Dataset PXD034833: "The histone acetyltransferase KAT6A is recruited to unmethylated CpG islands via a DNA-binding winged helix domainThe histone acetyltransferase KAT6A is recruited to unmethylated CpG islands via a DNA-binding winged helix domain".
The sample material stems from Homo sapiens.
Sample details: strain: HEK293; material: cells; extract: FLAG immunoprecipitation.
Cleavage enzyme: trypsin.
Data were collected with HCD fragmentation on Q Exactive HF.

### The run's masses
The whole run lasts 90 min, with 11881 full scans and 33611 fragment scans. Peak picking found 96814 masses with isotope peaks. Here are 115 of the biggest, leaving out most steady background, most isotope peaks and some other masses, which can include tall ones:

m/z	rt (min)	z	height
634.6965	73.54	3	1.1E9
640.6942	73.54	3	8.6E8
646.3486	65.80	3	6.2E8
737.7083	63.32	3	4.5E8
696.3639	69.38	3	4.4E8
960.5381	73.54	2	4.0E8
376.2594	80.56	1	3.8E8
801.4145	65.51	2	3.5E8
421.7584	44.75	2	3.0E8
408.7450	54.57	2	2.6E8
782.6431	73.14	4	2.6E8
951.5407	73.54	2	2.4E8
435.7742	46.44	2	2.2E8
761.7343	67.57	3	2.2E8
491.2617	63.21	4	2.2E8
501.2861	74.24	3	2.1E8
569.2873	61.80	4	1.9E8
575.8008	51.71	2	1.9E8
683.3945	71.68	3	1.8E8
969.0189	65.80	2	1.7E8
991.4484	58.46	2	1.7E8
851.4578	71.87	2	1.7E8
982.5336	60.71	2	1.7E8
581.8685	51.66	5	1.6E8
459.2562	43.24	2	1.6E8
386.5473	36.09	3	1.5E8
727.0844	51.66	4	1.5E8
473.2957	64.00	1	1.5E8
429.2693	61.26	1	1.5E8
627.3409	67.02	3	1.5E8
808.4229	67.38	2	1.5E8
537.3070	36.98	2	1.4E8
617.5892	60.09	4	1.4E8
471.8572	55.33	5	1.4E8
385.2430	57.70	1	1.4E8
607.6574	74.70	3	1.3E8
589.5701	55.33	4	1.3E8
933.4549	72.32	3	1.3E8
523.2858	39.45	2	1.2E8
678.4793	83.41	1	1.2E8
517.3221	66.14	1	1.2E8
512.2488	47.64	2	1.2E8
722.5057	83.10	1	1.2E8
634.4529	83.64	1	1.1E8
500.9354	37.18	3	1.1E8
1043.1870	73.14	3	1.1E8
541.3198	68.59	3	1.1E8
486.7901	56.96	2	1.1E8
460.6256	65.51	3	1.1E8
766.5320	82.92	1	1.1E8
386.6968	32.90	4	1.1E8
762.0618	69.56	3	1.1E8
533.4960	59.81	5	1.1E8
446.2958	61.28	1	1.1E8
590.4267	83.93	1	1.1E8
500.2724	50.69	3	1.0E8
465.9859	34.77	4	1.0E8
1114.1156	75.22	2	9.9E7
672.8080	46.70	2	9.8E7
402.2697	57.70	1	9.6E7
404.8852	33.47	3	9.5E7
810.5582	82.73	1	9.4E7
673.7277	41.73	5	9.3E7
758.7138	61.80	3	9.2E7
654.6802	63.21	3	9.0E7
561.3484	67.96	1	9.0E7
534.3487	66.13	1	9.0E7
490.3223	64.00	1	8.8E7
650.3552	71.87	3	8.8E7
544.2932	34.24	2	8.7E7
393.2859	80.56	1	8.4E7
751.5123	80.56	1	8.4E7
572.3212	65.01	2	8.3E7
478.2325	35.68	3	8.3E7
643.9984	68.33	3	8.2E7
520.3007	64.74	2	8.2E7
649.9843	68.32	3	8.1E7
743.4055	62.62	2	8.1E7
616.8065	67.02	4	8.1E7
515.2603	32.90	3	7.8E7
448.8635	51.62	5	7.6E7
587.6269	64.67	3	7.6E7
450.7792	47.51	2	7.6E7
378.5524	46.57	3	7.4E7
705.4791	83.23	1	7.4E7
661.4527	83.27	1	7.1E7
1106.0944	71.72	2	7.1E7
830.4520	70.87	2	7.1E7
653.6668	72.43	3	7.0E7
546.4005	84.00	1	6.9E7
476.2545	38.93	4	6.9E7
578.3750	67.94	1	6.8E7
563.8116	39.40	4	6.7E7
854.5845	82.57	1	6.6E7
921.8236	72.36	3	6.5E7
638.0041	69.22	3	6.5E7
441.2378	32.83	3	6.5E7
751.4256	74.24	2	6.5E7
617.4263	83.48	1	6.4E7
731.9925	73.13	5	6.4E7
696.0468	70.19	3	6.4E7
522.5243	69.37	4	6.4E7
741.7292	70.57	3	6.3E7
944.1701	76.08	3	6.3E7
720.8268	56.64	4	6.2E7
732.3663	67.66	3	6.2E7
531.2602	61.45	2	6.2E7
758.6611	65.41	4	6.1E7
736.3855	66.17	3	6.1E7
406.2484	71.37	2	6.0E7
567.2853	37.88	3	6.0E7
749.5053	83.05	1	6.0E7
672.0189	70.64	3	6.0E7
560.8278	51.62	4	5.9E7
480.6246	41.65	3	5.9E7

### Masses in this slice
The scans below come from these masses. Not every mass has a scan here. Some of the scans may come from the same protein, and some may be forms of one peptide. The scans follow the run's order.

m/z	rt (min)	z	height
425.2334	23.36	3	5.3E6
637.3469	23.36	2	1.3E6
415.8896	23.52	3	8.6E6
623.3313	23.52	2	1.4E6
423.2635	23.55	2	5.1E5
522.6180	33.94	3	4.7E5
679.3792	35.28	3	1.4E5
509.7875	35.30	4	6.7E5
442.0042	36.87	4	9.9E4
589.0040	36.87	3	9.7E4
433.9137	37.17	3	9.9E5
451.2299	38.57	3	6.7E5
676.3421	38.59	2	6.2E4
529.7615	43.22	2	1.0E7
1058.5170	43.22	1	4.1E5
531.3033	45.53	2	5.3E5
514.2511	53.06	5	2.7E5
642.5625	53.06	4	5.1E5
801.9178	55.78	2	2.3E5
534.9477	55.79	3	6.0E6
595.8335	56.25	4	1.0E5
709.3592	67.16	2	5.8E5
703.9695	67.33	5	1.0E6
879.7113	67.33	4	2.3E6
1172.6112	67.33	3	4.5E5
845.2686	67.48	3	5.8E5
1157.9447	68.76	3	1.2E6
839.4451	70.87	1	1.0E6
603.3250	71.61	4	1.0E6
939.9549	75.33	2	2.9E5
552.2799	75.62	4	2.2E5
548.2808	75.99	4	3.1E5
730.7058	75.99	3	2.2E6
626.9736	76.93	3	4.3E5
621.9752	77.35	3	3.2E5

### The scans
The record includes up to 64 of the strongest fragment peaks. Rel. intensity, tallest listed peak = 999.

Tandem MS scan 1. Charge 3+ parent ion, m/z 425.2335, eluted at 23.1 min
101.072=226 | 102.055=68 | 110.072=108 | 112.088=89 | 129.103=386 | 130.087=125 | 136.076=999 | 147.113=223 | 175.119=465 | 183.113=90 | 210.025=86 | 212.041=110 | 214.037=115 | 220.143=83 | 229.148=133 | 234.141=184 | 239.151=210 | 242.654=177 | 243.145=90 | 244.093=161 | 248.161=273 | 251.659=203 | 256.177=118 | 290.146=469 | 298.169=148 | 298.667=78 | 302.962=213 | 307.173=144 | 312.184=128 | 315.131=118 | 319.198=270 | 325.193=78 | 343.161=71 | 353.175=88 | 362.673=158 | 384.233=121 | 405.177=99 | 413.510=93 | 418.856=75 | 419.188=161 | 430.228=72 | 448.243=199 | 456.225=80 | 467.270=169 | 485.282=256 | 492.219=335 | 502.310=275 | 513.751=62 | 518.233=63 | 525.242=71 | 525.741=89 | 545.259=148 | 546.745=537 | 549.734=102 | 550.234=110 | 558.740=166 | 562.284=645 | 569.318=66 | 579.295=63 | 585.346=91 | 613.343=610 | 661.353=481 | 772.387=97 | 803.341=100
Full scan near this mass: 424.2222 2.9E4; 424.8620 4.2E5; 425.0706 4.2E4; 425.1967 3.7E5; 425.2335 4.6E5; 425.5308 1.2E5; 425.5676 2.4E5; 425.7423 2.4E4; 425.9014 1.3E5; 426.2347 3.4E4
Annotation: 101.072: imm(Q) | 102.055: imm(E) | 112.088: imm(R-17) | 129.103: y1-18 | 130.087: y1-17 | 147.113: y1 | 234.141: b4-18^2+ | 239.151: b2-17 | 243.145: b4^2+ | 248.161: y2 | 256.177: b2 | 298.169: b5-18^2+ | 307.173: b5^2+ | 315.131: int NEA | 319.198: y3 | 343.161: int VNE | 384.233: b3 | 430.228: y4-18 | 448.243: y4 | 467.270: b4-18 | 485.282: b4 | 545.259: y5-17 | 562.284: y5 | 579.295: y10-17^2+ | 585.346: a5 | 613.343: b5 | 661.353: y6 | 772.387: y7-17
Rank 1: VRQTQVNEATK
Probability: 99%

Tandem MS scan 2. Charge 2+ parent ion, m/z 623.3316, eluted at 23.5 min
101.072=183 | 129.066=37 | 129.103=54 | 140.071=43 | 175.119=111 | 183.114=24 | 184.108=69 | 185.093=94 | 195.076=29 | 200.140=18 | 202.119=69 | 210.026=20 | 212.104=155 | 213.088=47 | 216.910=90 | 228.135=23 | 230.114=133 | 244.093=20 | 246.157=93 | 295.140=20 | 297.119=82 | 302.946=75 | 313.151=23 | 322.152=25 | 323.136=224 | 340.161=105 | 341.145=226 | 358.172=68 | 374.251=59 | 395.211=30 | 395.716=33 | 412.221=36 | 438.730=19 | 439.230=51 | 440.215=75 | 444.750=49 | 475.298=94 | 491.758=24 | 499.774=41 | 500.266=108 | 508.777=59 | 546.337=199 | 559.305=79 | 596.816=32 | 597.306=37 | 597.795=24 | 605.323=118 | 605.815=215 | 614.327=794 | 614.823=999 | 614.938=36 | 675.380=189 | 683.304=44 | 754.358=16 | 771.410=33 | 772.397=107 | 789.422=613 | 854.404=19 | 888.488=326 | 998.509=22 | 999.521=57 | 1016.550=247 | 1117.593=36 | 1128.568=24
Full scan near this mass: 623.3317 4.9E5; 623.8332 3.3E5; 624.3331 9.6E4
Annotation: 101.072: a1 | 175.119: y1 | 200.140: int KA | 202.119: a2 | 212.104: b2-18 | 213.088: b2-17 | 228.135: int QV | 230.114: b2 | 244.093: int NE | 246.157: y2 | 340.161: b3-18 | 341.145: b3-17 | 358.172: b3 | 374.251: y3 | 395.211: y7^2+ | 439.230: b4-18 | 440.215: b4-17 | 444.750: y8^2+ | 475.298: y4 | 499.774: y9-18^2+ | 500.266: y9-17^2+ | 508.777: y9^2+ | 546.337: y5 | 559.305: y10^2+ | 614.327: p-18^2+ | 614.823: p-17^2+ | 675.380: y6 | 683.304: b6-17 | 771.410: y7-18 | 772.397: y7-17 | 789.422: y7 | 854.404: b8-18 | 888.488: y8 | 999.521: y9-17 | 1016.550: y9 | 1117.593: y10
Rank 1: QTQVNEATKAR
Probability: 99%

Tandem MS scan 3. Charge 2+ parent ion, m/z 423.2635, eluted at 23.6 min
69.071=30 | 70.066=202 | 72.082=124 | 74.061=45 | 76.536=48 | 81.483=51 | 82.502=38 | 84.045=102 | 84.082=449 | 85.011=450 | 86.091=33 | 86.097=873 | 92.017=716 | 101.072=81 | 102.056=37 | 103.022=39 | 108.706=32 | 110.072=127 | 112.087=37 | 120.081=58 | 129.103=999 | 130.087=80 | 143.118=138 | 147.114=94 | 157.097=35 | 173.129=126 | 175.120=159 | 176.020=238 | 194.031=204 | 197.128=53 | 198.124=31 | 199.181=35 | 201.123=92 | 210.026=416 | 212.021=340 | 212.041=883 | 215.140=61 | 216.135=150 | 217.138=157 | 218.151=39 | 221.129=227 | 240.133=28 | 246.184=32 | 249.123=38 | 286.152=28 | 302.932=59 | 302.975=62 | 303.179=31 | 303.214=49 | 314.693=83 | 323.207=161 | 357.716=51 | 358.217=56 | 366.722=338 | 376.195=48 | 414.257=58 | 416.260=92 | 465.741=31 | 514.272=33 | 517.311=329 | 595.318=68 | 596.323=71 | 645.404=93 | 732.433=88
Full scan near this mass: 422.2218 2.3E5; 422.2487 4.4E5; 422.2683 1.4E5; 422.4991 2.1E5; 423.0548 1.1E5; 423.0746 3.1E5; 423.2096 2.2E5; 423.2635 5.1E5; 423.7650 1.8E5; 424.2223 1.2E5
Annotation: 74.061: imm(T) | 84.045: imm(Q-17) | 84.082: imm(K-17) | 86.097: imm(L/I) | 101.072: imm(Q) | 112.087: imm(R-17) | 173.129: a2 | 175.120: y1 | 201.123: b2 | 286.152: y2-17 | 303.179: y2 | 314.693: y5-17^2+ | 323.207: y5^2+ | 357.716: y6-18^2+ | 366.722: y6^2+ | 414.257: p-18^2+ | 416.260: y3 | 517.311: y4 | 645.404: y5 | 732.433: y6
Rank 1: ISKTLQR
Probability: 99%

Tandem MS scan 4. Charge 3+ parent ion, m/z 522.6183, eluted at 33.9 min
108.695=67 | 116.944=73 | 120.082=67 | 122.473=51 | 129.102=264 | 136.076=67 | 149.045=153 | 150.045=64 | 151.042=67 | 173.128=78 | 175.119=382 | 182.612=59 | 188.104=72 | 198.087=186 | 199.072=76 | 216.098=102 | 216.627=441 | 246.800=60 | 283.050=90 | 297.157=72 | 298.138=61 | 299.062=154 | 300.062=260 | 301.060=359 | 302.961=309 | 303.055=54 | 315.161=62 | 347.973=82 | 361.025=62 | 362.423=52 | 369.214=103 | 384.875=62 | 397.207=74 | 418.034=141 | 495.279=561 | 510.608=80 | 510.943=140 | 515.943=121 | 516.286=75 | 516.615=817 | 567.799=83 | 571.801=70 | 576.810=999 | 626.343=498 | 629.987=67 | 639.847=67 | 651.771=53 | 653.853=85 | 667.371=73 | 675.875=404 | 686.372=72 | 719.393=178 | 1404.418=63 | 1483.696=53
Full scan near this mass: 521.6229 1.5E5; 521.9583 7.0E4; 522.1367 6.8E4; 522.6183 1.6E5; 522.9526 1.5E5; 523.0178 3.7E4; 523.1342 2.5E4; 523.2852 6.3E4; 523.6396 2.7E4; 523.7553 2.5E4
Annotation: 136.076: imm(Y) | 175.119: y1 | 188.104: a2 | 198.087: b2-18 | 199.072: b2-17 | 216.098: b2 | 297.157: b3-18 | 298.138: b3-17 | 397.207: b4-17 | 495.279: y9^2+ | 516.615: p-18^3+ | 567.799: y10-18^2+ | 576.810: y10^2+ | 626.343: y11^2+ | 667.371: y12-17^2+ | 675.875: y12^2+ | 719.393: y13^2+
Rank 1: QSVVYGGKSTIRDR
Probability: 90%

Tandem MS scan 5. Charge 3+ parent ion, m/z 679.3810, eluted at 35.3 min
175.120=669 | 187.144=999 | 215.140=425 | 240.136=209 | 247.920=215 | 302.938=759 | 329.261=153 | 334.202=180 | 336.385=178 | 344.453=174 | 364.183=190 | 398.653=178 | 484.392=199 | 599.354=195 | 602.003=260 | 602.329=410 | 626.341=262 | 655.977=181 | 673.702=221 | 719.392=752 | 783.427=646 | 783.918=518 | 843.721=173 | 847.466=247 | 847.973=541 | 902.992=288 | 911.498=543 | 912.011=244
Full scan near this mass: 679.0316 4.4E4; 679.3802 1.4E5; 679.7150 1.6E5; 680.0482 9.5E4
Against scan 4, this peptide measures about 470.29 Da heavier. Shared peaks include that scan's y1, y11^2+ and y13^2+.
Annotation: 175.120: y1 | 187.144: a2 | 215.140: b2 | 599.354: b5 | 626.341: y11^2+ | 673.702: p-17^3+ | 719.392: y13^2+ | 783.427: y14^2+ | 847.466: y15^2+ | 902.992: y16-17^2+ | 911.498: y16^2+
Rank 1: TLQKQSVVYGGKSTIRDR
Probability: 90%

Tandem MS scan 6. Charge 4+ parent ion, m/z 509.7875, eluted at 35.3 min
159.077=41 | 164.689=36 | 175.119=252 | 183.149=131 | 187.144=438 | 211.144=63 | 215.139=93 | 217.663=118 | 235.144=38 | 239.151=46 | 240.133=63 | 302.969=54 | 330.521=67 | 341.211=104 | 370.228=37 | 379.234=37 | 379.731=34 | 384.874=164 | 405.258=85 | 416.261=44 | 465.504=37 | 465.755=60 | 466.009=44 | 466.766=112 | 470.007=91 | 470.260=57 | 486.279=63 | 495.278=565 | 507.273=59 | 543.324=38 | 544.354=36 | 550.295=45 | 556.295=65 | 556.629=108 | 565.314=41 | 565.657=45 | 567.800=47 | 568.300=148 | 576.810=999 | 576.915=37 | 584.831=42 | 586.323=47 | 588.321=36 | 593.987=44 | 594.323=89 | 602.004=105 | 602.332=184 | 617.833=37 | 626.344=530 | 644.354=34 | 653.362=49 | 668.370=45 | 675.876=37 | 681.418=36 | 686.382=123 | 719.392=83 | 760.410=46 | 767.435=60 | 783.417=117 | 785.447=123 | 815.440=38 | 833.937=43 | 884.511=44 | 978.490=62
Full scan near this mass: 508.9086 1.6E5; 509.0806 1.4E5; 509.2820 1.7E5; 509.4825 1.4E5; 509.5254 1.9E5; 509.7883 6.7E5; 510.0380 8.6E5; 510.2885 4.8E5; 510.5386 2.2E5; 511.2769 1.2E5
Same neutral mass as scan 5, in a different charge state and at about the same time. Shared peaks include that scan's b2, y1, y11^2+, y13^2+ and y14^2+.
Annotation: 175.119: y1 | 187.144: a2 | 215.139: b2 | 330.521: y9^3+ | 384.874: y10^3+ | 466.766: y8^2+ | 486.279: y9-18^2+ | 495.278: y9^2+ | 565.314: y15^3+ | 567.800: y10-18^2+ | 568.300: y10-17^2+ | 576.810: y10^2+ | 617.833: y11-17^2+ | 626.344: y11^2+ | 668.370: b6-18 | 675.876: y12^2+ | 686.382: b6 | 719.392: y13^2+ | 767.435: b7-18 | 783.417: y14^2+ | 785.447: b7 | 884.511: b8
Rank 1: TLQKQSVVYGGKSTIRDR
Probability: 99%

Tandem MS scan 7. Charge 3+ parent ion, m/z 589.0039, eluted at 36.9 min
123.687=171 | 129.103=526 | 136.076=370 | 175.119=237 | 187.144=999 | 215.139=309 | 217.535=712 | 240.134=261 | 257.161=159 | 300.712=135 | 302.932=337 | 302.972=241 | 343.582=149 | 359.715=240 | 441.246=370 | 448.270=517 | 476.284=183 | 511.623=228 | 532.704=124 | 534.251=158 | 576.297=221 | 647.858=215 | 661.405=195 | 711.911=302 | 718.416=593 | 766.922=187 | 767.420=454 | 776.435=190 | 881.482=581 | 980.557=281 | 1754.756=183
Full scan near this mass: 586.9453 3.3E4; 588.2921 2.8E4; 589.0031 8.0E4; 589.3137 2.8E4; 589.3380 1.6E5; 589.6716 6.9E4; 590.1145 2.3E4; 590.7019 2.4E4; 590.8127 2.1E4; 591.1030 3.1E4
Relative to scan 6, the neutral mass is about 271.13 Da lighter. Recurring here: scan 6's b2 and y1. Moved by the same mass, divided by the ion's charge: scan 6's y9^2+ to 359.715 (y7^2+ here), y10^2+ to 441.246 (y8^2+ here), y14^2+ to 647.858 (y12^2+ here).
Annotation: 136.076: imm(Y) | 175.119: y1 | 187.144: a2 | 215.139: b2 | 257.161: int QK | 359.715: y7^2+ | 441.246: y8^2+ | 476.284: y4 | 647.858: y12^2+ | 661.405: y6 | 711.911: y13^2+ | 718.416: y7 | 766.922: y14-18^2+ | 767.420: y14-17^2+ | 881.482: y8 | 980.557: y9
Rank 1: TLQKQSVVYGGKSTIR
Probability: 99%

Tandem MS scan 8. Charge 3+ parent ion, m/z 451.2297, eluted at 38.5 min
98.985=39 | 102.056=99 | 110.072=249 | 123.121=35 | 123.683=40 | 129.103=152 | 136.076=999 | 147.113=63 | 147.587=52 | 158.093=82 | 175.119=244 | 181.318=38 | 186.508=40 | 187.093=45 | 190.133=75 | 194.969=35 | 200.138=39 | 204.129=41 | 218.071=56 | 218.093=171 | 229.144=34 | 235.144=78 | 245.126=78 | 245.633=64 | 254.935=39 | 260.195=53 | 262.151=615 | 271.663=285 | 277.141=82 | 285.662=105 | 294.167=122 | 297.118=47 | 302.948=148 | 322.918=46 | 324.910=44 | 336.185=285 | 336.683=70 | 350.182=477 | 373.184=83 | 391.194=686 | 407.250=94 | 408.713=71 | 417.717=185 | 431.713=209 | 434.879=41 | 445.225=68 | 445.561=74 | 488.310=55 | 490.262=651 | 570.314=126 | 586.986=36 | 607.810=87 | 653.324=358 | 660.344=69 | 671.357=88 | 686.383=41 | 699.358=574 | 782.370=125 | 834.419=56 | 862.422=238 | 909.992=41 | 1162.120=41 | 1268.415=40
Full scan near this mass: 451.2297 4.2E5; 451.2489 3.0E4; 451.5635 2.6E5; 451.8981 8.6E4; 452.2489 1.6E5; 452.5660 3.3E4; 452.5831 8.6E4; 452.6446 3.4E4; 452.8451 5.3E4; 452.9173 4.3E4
Annotation: 102.056: imm(E) | 110.072: imm(H) | 136.076: imm(Y) | 147.587: b2^2+ | 158.093: y1-17 | 175.119: y1 | 187.093: y3-18^2+ | 204.129: b3^2+ | 245.126: y2-17 | 245.633: y4^2+ | 262.151: y2 | 277.141: b2-17 | 285.662: b4^2+ | 294.167: b2 | 350.182: b5^2+ | 373.184: y3-18 | 391.194: y3 | 407.250: b3 | 431.713: b6^2+ | 445.225: p-18^3+ | 445.561: p-18^3+ M+1 | 490.262: y4 | 570.314: b4 | 607.810: y9^2+ | 653.324: y5 | 671.357: a5 | 699.358: b5 | 782.370: y6 | 834.419: a6 | 862.422: b6
Rank 1: HRIYEYVESR
Probability: 99%

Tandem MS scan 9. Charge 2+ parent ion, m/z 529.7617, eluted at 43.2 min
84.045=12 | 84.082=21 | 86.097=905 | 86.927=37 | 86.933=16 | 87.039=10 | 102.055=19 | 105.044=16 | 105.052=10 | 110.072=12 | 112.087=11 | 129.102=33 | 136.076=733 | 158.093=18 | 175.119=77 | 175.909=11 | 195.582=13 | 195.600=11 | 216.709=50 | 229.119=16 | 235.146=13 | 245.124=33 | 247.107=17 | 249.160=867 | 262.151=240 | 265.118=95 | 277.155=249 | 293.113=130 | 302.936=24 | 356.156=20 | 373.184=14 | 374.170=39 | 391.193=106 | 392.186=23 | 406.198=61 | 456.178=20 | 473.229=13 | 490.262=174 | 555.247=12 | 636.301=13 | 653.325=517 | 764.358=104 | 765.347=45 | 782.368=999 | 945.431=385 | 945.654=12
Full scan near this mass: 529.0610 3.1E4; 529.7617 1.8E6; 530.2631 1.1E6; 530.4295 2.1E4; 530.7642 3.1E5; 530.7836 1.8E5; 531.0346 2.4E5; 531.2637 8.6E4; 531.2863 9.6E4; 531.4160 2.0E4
Relative to scan 8, this peptide measures about 293.16 Da lighter. Recurring here: that scan's y1, y2, y3, y4, y5 and y6. Shifted by that mass: scan 8's b4 to 277.155 (b2 here), b5 to 406.198 (b3 here).
Annotation: 84.045: imm(E-18) | 86.097: imm(L/I) | 102.055: imm(E) | 112.087: imm(R-17) | 136.076: imm(Y) | 158.093: y1-17 | 175.119: y1 | 229.119: int VE | 245.124: y2-17 | 249.160: a2 | 262.151: y2 | 265.118: int YE-28 | 277.155: b2 | 293.113: int YE | 373.184: y3-18 | 374.170: y3-17 | 391.193: y3 | 406.198: b3 | 456.178: int YEY | 490.262: y4 | 555.247: int YEYV | 636.301: y5-17 | 653.325: y5 | 764.358: y6-18 | 765.347: y6-17 | 782.368: y6 | 945.431: y7
Rank 1: IYEYVESR
Probability: 99%

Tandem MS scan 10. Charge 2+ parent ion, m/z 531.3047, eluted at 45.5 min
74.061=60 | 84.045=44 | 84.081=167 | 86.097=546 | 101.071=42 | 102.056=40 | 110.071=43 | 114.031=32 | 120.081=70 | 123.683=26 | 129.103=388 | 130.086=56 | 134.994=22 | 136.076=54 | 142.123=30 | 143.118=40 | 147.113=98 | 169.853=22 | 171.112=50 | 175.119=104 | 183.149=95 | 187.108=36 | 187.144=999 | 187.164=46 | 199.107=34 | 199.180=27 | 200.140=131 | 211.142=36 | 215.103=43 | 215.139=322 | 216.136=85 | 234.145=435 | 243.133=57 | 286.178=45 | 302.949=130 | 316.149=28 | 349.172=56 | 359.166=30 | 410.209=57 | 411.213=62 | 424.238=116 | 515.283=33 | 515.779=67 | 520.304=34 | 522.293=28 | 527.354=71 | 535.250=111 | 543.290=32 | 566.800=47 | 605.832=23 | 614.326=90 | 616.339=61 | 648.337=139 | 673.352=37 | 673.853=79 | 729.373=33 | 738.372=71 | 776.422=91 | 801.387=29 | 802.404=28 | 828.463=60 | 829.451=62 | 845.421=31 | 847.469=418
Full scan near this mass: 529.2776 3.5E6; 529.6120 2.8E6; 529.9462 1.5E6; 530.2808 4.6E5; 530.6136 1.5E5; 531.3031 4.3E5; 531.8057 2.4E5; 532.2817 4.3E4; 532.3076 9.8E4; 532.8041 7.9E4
Annotation: 74.061: a1 | 84.081: imm(K-17) | 86.097: imm(L/I) | 129.103: y1-18 | 130.086: y1-17 | 147.113: y1 | 187.144: a2 | 200.140: int AK | 215.139: b2 | 216.136: y2-18 | 234.145: y2 | 286.178: b3 | 349.172: y3 | 424.238: y7^2+ | 522.293: p-18^2+ | 527.354: b5 | 535.250: y4 | 543.290: int KLWD | 648.337: y5 | 828.463: b7 | 829.451: y7-18 | 847.469: y7
Rank 1: TIAKLWDSK
Probability: 99%

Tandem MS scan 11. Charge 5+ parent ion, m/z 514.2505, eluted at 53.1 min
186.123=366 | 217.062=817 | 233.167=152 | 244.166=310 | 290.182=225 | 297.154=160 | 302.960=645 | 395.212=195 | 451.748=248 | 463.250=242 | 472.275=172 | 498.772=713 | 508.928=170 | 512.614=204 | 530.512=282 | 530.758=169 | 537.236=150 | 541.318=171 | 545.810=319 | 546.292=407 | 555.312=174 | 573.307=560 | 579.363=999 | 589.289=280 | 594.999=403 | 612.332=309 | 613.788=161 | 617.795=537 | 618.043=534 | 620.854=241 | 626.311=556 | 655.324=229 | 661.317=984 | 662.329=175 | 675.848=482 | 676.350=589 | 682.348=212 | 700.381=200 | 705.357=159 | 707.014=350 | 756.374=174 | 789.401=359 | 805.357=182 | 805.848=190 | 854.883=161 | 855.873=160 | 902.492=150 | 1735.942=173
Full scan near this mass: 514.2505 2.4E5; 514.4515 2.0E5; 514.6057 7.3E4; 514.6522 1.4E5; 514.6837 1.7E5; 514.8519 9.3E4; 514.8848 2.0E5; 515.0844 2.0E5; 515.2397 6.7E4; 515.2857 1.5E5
Annotation: 395.212: y6^2+ | 451.748: y7^2+ | 512.614: y13^3+ | 546.292: y4 | 589.289: y9-17^2+ | 617.795: y10-17^2+ | 626.311: y10^2+ | 661.317: y5 | 675.848: y11^2+ | 676.350: y11^2+ M+1 | 707.014: y18^3+ | 789.401: y6 | 902.492: y7
Rank 1: VDSFHESTEGKVGYELKDEIER
Probability: 90%

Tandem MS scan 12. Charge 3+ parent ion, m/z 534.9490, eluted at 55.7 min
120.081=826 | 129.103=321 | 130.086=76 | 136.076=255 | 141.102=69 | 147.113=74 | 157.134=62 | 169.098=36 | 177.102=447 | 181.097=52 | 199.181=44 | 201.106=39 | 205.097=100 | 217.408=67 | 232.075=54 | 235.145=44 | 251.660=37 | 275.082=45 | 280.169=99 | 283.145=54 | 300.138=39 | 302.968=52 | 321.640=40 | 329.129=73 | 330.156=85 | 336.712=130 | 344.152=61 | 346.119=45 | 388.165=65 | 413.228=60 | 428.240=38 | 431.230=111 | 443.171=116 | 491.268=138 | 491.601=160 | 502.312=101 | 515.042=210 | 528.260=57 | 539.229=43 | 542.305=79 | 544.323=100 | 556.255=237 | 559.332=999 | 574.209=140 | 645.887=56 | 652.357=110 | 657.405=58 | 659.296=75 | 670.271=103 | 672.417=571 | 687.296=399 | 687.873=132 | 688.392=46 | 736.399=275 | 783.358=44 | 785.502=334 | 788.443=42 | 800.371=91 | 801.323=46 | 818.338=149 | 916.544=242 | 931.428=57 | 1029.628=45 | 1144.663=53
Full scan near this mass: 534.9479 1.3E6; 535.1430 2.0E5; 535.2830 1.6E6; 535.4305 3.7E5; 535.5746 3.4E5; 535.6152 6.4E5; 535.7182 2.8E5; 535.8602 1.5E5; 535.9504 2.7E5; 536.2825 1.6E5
Annotation: 129.103: y1-18 | 130.086: y1-17 | 141.102: int PA-28 | 147.113: y1 | 169.098: int PA | 201.106: a2 | 232.075: int AC[Carbamidomethyl] | 251.660: y4^2+ | 275.082: int C[Carbamidomethyl]N | 280.169: y5^2+ | 300.138: b3 | 329.129: int PAC[Carbamidomethyl] | 336.712: y6^2+ | 346.119: int AC[Carbamidomethyl]N | 388.165: int C[Carbamidomethyl]NI | 413.228: int GAQR | 443.171: int PAC[Carbamidomethyl]N | 491.268: y13^3+ | 491.601: y13^3+ M+1 | 502.312: y4 | 542.305: y5-17 | 556.255: int PAC[Carbamidomethyl]NI | 559.332: y5 | 574.209: b5 | 652.357: y11^2+ | 670.271: b6-17 | 672.417: y6 | 687.296: b6 | 687.873: y12^2+ | 736.399: y13^2+ | 785.502: y7 | 818.338: b7 | 916.544: y8 | 931.428: b8 | 1029.628: y9
Rank 1: MPAC[Carbamidomethyl]NIMLLGAQRK
Probability: 99%

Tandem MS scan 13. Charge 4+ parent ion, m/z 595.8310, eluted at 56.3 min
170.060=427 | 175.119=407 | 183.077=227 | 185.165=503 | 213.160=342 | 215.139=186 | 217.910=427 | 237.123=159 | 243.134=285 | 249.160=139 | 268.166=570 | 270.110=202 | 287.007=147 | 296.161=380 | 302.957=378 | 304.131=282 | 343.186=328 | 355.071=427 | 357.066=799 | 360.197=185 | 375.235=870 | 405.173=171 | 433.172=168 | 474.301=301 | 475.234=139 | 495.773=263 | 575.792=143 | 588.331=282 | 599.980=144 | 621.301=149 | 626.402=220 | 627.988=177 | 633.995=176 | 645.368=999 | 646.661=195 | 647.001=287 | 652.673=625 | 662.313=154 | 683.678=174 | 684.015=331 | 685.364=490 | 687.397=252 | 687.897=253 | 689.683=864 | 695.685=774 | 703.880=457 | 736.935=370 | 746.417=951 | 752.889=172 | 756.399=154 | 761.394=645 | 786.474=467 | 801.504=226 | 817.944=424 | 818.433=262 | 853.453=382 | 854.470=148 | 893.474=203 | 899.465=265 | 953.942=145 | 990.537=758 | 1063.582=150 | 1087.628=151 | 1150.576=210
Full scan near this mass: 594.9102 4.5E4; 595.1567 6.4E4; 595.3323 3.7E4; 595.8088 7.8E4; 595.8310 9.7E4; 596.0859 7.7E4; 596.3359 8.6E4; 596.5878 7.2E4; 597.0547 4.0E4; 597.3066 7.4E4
Annotation: 175.119: y1 | 343.186: y6^2+ | 360.197: y3 | 685.364: y6 | 756.399: y7 | 853.453: y8 | 1063.582: y10
Rank 1: WQEPPPVKQVKPLPAPLDGQR
Probability: 90%

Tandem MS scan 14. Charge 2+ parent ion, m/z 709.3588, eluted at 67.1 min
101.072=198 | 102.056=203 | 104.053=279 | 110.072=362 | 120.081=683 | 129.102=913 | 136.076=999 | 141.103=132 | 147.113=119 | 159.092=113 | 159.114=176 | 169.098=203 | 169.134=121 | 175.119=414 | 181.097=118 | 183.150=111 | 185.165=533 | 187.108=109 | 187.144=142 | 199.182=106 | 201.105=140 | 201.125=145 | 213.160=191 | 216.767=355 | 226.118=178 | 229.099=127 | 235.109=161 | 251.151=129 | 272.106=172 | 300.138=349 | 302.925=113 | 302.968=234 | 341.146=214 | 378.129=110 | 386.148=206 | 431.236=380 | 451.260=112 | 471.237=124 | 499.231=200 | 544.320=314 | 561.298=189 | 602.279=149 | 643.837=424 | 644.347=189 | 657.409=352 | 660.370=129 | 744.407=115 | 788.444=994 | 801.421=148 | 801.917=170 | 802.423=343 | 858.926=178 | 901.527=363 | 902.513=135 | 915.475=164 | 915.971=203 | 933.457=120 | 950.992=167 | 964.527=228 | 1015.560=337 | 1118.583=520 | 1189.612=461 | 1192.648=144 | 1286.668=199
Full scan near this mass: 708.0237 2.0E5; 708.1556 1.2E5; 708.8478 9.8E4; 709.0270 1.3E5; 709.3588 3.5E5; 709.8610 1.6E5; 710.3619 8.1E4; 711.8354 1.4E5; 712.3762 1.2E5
Annotation: 101.072: imm(Q) | 104.053: imm(M) | 175.119: y1 | 201.105: a2 | 229.099: b2 | 272.106: int PAC | 300.138: b3 | 386.148: int PACN | 431.236: y4 | 451.260: y8^2+ | 499.231: int PACNI | 544.320: y5 | 643.837: y12^2+ | 657.409: y6 | 788.444: y7 | 901.527: y8 | 1015.560: y9 | 1118.583: y10 | 1189.612: y11 | 1286.668: y12
Rank 1: MPACNIMLLGAQR
Probability: 99%

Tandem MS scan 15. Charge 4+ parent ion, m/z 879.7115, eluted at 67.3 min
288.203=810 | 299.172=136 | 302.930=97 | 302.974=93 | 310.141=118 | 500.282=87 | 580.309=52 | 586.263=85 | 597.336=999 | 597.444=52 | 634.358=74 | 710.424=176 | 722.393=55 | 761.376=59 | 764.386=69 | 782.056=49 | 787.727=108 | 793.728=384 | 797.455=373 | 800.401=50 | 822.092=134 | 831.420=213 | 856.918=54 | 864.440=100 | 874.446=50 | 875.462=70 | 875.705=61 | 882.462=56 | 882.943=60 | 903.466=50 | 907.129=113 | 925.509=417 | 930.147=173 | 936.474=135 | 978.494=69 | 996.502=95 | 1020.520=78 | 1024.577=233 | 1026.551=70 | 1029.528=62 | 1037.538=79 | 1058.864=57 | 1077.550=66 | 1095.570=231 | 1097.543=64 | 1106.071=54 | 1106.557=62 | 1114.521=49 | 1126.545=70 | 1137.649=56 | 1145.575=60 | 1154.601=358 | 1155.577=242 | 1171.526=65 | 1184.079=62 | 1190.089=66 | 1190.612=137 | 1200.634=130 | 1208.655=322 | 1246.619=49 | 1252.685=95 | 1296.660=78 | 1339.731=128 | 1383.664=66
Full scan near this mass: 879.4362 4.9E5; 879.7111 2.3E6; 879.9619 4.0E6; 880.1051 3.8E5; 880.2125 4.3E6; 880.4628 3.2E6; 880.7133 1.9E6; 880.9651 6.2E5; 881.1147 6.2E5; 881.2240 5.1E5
Annotation: 288.203: y2 | 299.172: y5^2+ | 310.141: int PPD | 500.282: y4 | 580.309: y5-17 | 597.336: y5 | 634.358: b6 | 710.424: y6 | 793.728: b22^3+ | 797.455: y7 | 831.420: b23^3+ | 864.440: b24^3+ | 875.462: p-17^4+ | 875.705: p-17^4+ M+1 | 882.462: b17^2+ | 903.466: y24^3+ | 907.129: b25^3+ | 925.509: y8 | 978.494: b10-18 | 996.502: b10 | 1020.520: b19^2+ | 1024.577: y9 | 1029.528: y28^3+ | 1037.538: y18^2+ | 1077.550: b11-18 | 1095.570: b11 | 1097.543: y19-17^2+ | 1106.071: y19^2+ | 1137.649: y10 | 1145.575: y20-18^2+ | 1154.601: y20^2+ | 1190.089: b22^2+ | 1208.655: b12 | 1246.619: b23^2+ | 1252.685: y11 | 1339.731: y12
Rank 1: KTLSGFSSTSVLPHTGYIYHSDIVQSLPPDLR
Probability: 99%

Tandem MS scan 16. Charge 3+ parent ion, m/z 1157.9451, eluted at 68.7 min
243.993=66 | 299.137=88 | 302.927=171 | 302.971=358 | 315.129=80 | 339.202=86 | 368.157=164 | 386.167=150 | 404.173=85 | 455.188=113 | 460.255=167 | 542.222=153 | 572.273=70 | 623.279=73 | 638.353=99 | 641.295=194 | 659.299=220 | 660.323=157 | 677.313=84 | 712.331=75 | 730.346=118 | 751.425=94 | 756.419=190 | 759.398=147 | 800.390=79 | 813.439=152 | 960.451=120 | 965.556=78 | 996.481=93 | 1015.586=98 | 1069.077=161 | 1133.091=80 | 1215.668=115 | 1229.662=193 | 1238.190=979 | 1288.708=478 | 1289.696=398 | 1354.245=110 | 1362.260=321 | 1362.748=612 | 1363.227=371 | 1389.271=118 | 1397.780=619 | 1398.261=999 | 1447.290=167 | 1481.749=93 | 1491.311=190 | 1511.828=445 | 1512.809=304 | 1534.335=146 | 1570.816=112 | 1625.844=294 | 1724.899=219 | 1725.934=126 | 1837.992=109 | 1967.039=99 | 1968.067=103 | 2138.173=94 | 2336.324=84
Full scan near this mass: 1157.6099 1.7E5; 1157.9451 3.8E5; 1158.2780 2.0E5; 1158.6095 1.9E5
Annotation: 315.129: b4-18 | 339.202: int PLQ | 386.167: b5-18 | 404.173: b5 | 460.255: y4 | 572.273: y5-17 | 638.353: int PLQGLE | 659.299: b8-18 | 660.323: y6 | 677.313: b8 | 730.346: b9-18 | 756.419: y14^2+ | 759.398: y7 | 813.439: y15^2+ | 996.481: b11 | 1015.586: y9 | 1069.077: y20^2+ | 1133.091: y21^2+ | 1215.668: y11 | 1229.662: y23-17^2+ | 1238.190: y23^2+ | 1288.708: y24^2+ | 1362.260: y25^2+ | 1389.271: y26-17^2+ | 1397.780: y26^2+ | 1447.290: y27^2+ | 1511.828: y14 | 1534.335: y29^2+ | 1625.844: y15 | 1724.899: y16 | 1837.992: y17 | 1967.039: y18
Rank 1: SSGTASSVAFTPLQGLEIVNPQAAEKKVAEANQK with an M+1 precursor
Probability: 99%

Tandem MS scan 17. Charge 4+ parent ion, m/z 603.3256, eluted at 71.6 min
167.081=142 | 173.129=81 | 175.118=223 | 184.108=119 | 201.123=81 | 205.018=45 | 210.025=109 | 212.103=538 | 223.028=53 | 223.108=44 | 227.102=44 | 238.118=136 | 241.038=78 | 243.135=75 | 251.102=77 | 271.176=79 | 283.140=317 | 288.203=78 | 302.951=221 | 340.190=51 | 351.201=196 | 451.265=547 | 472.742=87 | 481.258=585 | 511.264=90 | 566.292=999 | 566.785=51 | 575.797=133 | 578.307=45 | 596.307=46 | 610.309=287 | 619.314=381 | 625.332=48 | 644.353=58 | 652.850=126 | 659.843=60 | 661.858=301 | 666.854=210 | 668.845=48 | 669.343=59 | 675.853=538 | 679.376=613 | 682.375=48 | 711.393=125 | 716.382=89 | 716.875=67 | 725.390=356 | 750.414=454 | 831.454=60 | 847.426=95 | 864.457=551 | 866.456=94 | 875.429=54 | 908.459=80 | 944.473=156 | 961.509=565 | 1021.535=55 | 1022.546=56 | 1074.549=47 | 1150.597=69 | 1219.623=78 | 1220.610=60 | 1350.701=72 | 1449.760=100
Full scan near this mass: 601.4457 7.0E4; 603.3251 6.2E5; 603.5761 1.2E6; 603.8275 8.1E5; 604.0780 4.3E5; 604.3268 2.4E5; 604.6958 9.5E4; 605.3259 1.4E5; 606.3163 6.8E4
Annotation: 173.129: int SL-28 | 175.118: y1 | 184.108: int PN-28 | 201.123: int SL | 212.103: int PN | 223.108: a2 | 227.102: int PE | 243.135: int EL | 251.102: b2 | 271.176: y2-17 | 283.140: int PNA | 288.203: y2 | 340.190: y5^2+ | 351.201: a3 | 451.265: y3 | 472.742: y8-17^2+ | 481.258: y8^2+ | 566.292: y4 | 575.797: b9^2+ | 610.309: b10-18^2+ | 619.314: b10^2+ | 666.854: b11-18^2+ | 669.343: int PELESL | 675.853: b11^2+ | 679.376: y5 | 716.382: b12-18^2+ | 716.875: b12-17^2+ | 725.390: b12^2+ | 750.414: y6 | 847.426: y7-17 | 864.457: y7 | 866.456: b15^2+ | 908.459: b7 | 944.473: y8-17 | 961.509: y8 | 1021.535: b8 | 1022.546: b8 M+1 | 1150.597: b9 | 1350.701: b11 | 1449.760: b12
Rank 1: YSKRFPELESLVPNALDYIR
Probability: 99%

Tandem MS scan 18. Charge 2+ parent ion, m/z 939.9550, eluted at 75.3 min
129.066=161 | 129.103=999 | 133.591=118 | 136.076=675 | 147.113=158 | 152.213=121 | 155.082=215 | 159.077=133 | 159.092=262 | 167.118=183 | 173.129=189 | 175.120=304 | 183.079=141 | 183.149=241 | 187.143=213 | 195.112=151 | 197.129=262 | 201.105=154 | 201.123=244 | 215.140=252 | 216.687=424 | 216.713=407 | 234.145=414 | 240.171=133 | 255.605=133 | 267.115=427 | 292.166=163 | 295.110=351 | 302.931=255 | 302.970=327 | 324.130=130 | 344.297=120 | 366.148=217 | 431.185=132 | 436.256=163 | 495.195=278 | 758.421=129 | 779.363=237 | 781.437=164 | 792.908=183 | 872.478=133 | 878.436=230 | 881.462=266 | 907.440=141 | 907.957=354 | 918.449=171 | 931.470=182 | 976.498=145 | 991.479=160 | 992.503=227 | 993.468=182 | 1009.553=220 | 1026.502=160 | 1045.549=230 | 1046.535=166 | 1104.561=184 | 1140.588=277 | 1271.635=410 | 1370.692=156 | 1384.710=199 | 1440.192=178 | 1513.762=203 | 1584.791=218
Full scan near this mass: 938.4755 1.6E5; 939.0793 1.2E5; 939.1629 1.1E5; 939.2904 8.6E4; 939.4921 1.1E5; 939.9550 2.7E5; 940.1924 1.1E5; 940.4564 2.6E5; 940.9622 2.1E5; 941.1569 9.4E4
Annotation: 129.103: y1-18 | 136.076: imm(Y) | 147.113: y1 | 234.145: y2 | 267.115: a2 | 295.110: b2 | 366.148: b3 | 495.195: b4 | 792.908: y13^2+ | 881.462: y7 | 907.957: p-64^2+ | 1009.553: y8 | 1140.588: y9 | 1271.635: y10 | 1384.710: y11 | 1513.762: y12 | 1584.791: y13
Rank 1: M[Oxidation]FAEIMMKIEEYISK
Probability: 99%

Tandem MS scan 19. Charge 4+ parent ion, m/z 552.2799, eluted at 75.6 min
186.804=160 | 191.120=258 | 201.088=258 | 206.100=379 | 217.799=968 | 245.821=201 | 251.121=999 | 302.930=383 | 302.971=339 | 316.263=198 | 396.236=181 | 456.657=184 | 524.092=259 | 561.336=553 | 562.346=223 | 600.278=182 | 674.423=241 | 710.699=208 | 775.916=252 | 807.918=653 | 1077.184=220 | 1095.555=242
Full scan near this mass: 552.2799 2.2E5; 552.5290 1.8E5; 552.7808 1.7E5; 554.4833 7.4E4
Annotation: 251.121: a2 | 561.336: y5 | 674.423: y6 | 775.916: y13-64^2+ | 807.918: y13^2+ | 1095.555: y9
Rank 1: MFAEIMM[Oxidation]KIEEYISKQAK
Probability: 35%
Close rivals: MFAEIM[Oxidation]MKIEEYISKQAK - 25%
The site of the modification is ambiguous.

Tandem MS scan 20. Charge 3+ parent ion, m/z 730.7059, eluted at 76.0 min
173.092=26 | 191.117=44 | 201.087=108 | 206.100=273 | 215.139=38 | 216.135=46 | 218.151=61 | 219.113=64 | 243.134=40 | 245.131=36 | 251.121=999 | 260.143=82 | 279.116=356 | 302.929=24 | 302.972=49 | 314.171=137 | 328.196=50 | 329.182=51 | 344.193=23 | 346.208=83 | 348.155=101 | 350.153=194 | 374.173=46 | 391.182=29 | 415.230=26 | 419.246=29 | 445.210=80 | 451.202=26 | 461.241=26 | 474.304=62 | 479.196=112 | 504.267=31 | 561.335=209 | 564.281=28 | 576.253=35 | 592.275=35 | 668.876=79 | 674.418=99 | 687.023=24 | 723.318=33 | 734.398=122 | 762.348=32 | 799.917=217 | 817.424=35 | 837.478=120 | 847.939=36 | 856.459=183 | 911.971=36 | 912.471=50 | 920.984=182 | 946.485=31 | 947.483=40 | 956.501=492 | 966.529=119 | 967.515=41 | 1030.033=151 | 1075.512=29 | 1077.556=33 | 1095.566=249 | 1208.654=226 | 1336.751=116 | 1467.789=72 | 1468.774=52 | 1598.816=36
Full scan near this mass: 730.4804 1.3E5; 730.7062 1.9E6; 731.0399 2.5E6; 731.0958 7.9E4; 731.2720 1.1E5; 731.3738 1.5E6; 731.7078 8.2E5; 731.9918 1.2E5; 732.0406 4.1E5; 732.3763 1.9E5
Annotation: 173.092: int AE-28 | 191.117: int FA-28 | 201.087: int AE | 215.139: int EI-28 | 216.135: int SK | 218.151: y2 | 219.113: int FA | 243.134: int EI | 245.131: int IM | 251.121: a2 | 260.143: int MK | 279.116: b2 | 314.171: int AEI | 328.196: y3-18 | 329.182: y3-17 | 344.193: int SKQ | 346.208: y3 | 348.155: int FAE | 350.153: b3 | 374.173: int EIM | 391.182: int MMK | 415.230: int SKQA | 419.246: y7^2+ | 445.210: int AEIM | 451.202: a4 | 461.241: int FAEI | 474.304: y4 | 479.196: b4 | 504.267: int IMMK | 561.335: y5 | 564.281: a5 | 592.275: b5 | 668.876: y11^2+ | 674.418: y6 | 687.023: y17^3+ | 723.318: b6 | 734.398: y12^2+ | 799.917: y13^2+ | 837.478: y7 | 847.939: y14-17^2+ | 856.459: y14^2+ | 911.971: y15-18^2+ | 912.471: y15-17^2+ | 920.984: y15^2+ | 956.501: y16^2+ | 966.529: y8 | 1030.033: y17^2+ | 1077.556: y9-18 | 1095.566: y9 | 1208.654: y10 | 1336.751: y11 | 1467.789: y12 | 1598.816: y13
Rank 1: MFAEIMMKIEEYISKQAK
Probability: 99%

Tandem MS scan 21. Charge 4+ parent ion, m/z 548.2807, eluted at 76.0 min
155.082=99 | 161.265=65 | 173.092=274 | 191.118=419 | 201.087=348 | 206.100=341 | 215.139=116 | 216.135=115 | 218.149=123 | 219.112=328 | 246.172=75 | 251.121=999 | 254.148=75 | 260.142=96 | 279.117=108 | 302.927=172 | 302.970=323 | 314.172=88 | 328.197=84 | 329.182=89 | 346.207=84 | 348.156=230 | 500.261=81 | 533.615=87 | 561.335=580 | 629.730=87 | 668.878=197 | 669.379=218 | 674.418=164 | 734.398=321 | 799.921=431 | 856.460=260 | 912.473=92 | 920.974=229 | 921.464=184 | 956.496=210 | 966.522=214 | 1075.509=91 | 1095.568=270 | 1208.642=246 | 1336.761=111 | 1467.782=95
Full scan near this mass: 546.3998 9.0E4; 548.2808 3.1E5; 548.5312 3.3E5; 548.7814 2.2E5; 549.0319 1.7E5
The same neutral mass as scan 20, at another charge and at about the same time. The peaks in common include scan 20's y11, y11^2+, y12, y12^2+, y13^2+, y14^2+, y15^2+ and y16^2+.
Annotation: 173.092: int AE-28 | 191.118: int FA-28 | 201.087: int AE | 216.135: int SK | 218.149: y2 | 219.112: int FA | 251.121: a2 | 260.142: int MK | 279.117: b2 | 314.172: int AEI | 328.197: y3-18 | 329.182: y3-17 | 346.207: y3 | 348.156: int FAE | 533.615: y13^3+ | 561.335: y5 | 668.878: y11^2+ | 669.379: y11^2+ M+1 | 674.418: y6 | 734.398: y12^2+ | 799.921: y13^2+ | 856.460: y14^2+ | 912.473: y15-17^2+ | 920.974: y15^2+ | 956.496: y16^2+ | 966.522: y8 | 1095.568: y9 | 1208.642: y10 | 1336.761: y11 | 1467.782: y12
Rank 1: MFAEIMMKIEEYISKQAK
Probability: 99%

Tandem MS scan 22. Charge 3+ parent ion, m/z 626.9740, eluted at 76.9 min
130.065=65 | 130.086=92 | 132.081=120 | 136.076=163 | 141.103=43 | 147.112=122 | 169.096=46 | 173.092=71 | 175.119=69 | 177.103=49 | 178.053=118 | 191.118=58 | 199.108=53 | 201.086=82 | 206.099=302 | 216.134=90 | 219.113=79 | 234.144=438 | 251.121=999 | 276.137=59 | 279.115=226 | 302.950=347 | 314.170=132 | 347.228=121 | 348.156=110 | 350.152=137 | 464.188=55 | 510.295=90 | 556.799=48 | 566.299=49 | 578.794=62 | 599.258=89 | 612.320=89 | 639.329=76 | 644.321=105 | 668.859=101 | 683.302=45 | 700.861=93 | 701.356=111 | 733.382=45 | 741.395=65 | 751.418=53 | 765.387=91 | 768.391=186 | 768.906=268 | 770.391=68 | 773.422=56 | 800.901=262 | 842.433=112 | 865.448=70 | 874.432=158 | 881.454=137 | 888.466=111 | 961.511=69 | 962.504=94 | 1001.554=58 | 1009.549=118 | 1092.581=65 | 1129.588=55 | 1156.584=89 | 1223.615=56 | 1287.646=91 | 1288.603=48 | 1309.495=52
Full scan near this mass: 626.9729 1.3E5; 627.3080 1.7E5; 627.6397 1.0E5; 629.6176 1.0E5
Same neutral mass as scan 18, in a different charge state, but 2 min later. A modification may sit on another residue here, which would move the fragments between the two sites. Recurring here: scan 18's y1, y2, y7 and y8.
Annotation: 130.086: y1-17 | 136.076: imm(Y) | 147.112: y1 | 173.092: int AE-28 | 191.118: int FA-28 | 201.086: int AE | 216.134: y2-18 | 219.113: int FA | 234.144: y2 | 251.121: a2 | 276.137: int M[Oxidation]K | 279.115: b2 | 314.170: int AEI | 347.228: y3 | 348.156: int FAE | 350.152: b3 | 510.295: y4 | 578.794: y9^2+ | 612.320: y10-64^2+ | 639.329: y5 | 644.321: y10^2+ | 668.859: y11-64^2+ | 700.861: y11^2+ | 733.382: y12-64^2+ | 765.387: y12^2+ | 800.901: y13^2+ | 842.433: y14-64^2+ | 874.432: y14^2+ | 881.454: y7 | 1009.549: y8 | 1156.584: y9 | 1287.646: y10
Rank 1: MFAEIMM[Oxidation]KIEEYISK
Probability: 98%

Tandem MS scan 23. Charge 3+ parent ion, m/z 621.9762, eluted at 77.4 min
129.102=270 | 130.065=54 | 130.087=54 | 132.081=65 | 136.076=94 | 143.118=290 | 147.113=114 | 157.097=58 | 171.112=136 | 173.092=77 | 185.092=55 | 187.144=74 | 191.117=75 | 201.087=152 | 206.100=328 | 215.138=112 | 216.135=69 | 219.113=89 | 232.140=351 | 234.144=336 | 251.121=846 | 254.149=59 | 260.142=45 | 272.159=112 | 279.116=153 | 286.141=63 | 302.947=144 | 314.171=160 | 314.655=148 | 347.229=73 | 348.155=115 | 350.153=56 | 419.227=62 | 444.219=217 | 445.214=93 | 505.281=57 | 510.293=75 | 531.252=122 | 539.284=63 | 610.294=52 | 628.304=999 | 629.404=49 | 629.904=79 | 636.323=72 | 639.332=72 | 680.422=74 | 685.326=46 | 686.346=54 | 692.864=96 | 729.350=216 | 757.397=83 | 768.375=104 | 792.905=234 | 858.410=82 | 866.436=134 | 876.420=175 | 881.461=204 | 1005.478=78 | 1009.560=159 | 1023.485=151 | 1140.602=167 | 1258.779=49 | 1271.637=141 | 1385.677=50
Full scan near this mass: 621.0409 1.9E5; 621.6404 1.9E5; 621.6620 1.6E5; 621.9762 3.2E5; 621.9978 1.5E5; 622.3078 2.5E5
Annotation: 129.102: y1-18 | 130.087: y1-17 | 136.076: imm(Y) | 147.113: y1 | 216.135: y2-18 | 234.144: y2 | 251.121: a2 | 279.116: b2 | 314.171: int AEI | 347.229: y3 | 348.155: int FAE | 350.153: b3 | 445.214: int AEIM | 505.281: y8^2+ | 510.293: y4 | 636.323: y10^2+ | 639.332: y5 | 692.864: y11^2+ | 768.375: y6 | 792.905: y13^2+ | 866.436: y14^2+ | 881.461: y7 | 1009.560: y8 | 1140.602: y9 | 1271.637: y10
Rank 1: MFAEIMMKIEEYISK with an M+1 precursor
Probability: 99%

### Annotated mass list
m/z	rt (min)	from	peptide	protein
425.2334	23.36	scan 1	VRQTQVNEATK	PRPF31
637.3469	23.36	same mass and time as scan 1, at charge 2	VRQTQVNEATK	PRPF31
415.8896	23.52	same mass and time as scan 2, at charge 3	QTQVNEATKAR	PRPF31
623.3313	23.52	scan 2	QTQVNEATKAR	PRPF31
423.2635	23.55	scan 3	ISKTLQR	PRPF31
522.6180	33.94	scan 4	QSVVYGGKSTIRDR	PRPF31
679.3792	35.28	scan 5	TLQKQSVVYGGKSTIRDR	PRPF31
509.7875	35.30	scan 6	TLQKQSVVYGGKSTIRDR	PRPF31
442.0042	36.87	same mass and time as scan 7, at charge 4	TLQKQSVVYGGKSTIR	PRPF31
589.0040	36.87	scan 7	TLQKQSVVYGGKSTIR	PRPF31
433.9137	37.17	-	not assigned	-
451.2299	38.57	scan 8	HRIYEYVESR	PRPF31
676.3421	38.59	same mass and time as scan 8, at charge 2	HRIYEYVESR	PRPF31
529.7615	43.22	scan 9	IYEYVESR	PRPF31
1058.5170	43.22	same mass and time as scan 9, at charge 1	IYEYVESR	PRPF31
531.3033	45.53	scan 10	TIAKLWDSK	PRPF31
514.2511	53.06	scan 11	VDSFHESTEGKVGYELKDEIER	PRPF31
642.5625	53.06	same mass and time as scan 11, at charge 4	VDSFHESTEGKVGYELKDEIER	PRPF31
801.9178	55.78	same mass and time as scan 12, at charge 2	MPAC[Carbamidomethyl]NIMLLGAQRK	PRPF31
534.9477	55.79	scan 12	MPAC[Carbamidomethyl]NIMLLGAQRK	PRPF31
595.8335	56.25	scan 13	WQEPPPVKQVKPLPAPLDGQR	PRPF31
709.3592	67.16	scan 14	MPACNIMLLGAQR	PRPF31
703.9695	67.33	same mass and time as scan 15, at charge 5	KTLSGFSSTSVLPHTGYIYHSDIVQSLPPDLR	PRPF31
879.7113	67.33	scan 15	KTLSGFSSTSVLPHTGYIYHSDIVQSLPPDLR	PRPF31
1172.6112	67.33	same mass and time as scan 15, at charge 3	KTLSGFSSTSVLPHTGYIYHSDIVQSLPPDLR	PRPF31
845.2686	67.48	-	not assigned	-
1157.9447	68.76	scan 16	SSGTASSVAFTPLQGLEIVNPQAAEKKVAEANQK with an M+1 precursor	PRPF31
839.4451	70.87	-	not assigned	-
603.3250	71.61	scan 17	YSKRFPELESLVPNALDYIR	PRPF31
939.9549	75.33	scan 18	M[Oxidation]FAEIMMKIEEYISK	PRPF31
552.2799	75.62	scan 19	MFAEIMM[Oxidation]KIEEYISKQAK (only a guess)	PRPF31, if the peptide is right
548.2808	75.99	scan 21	MFAEIMMKIEEYISKQAK	PRPF31
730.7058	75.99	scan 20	MFAEIMMKIEEYISKQAK	PRPF31
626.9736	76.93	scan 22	MFAEIMM[Oxidation]KIEEYISK	PRPF31
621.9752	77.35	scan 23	MFAEIMMKIEEYISK with an M+1 precursor	PRPF31

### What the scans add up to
- Scans 1, 2, 3, 4, 5, 6, 7, 8, 9, 10, 11, 12, 13, 14, 15, 16, 17, 18, 20, 21, 22 and 23: 18 peptides of U4/U6 small nuclear ribonucleoprotein Prp31 (PRPF31, Q8WWY3). These scans cover residues 50-76, 118-137, 202-211, 244-288, 305-326, 331-351 and 407-478 of its 499 residues. Scan 19 may belong here too.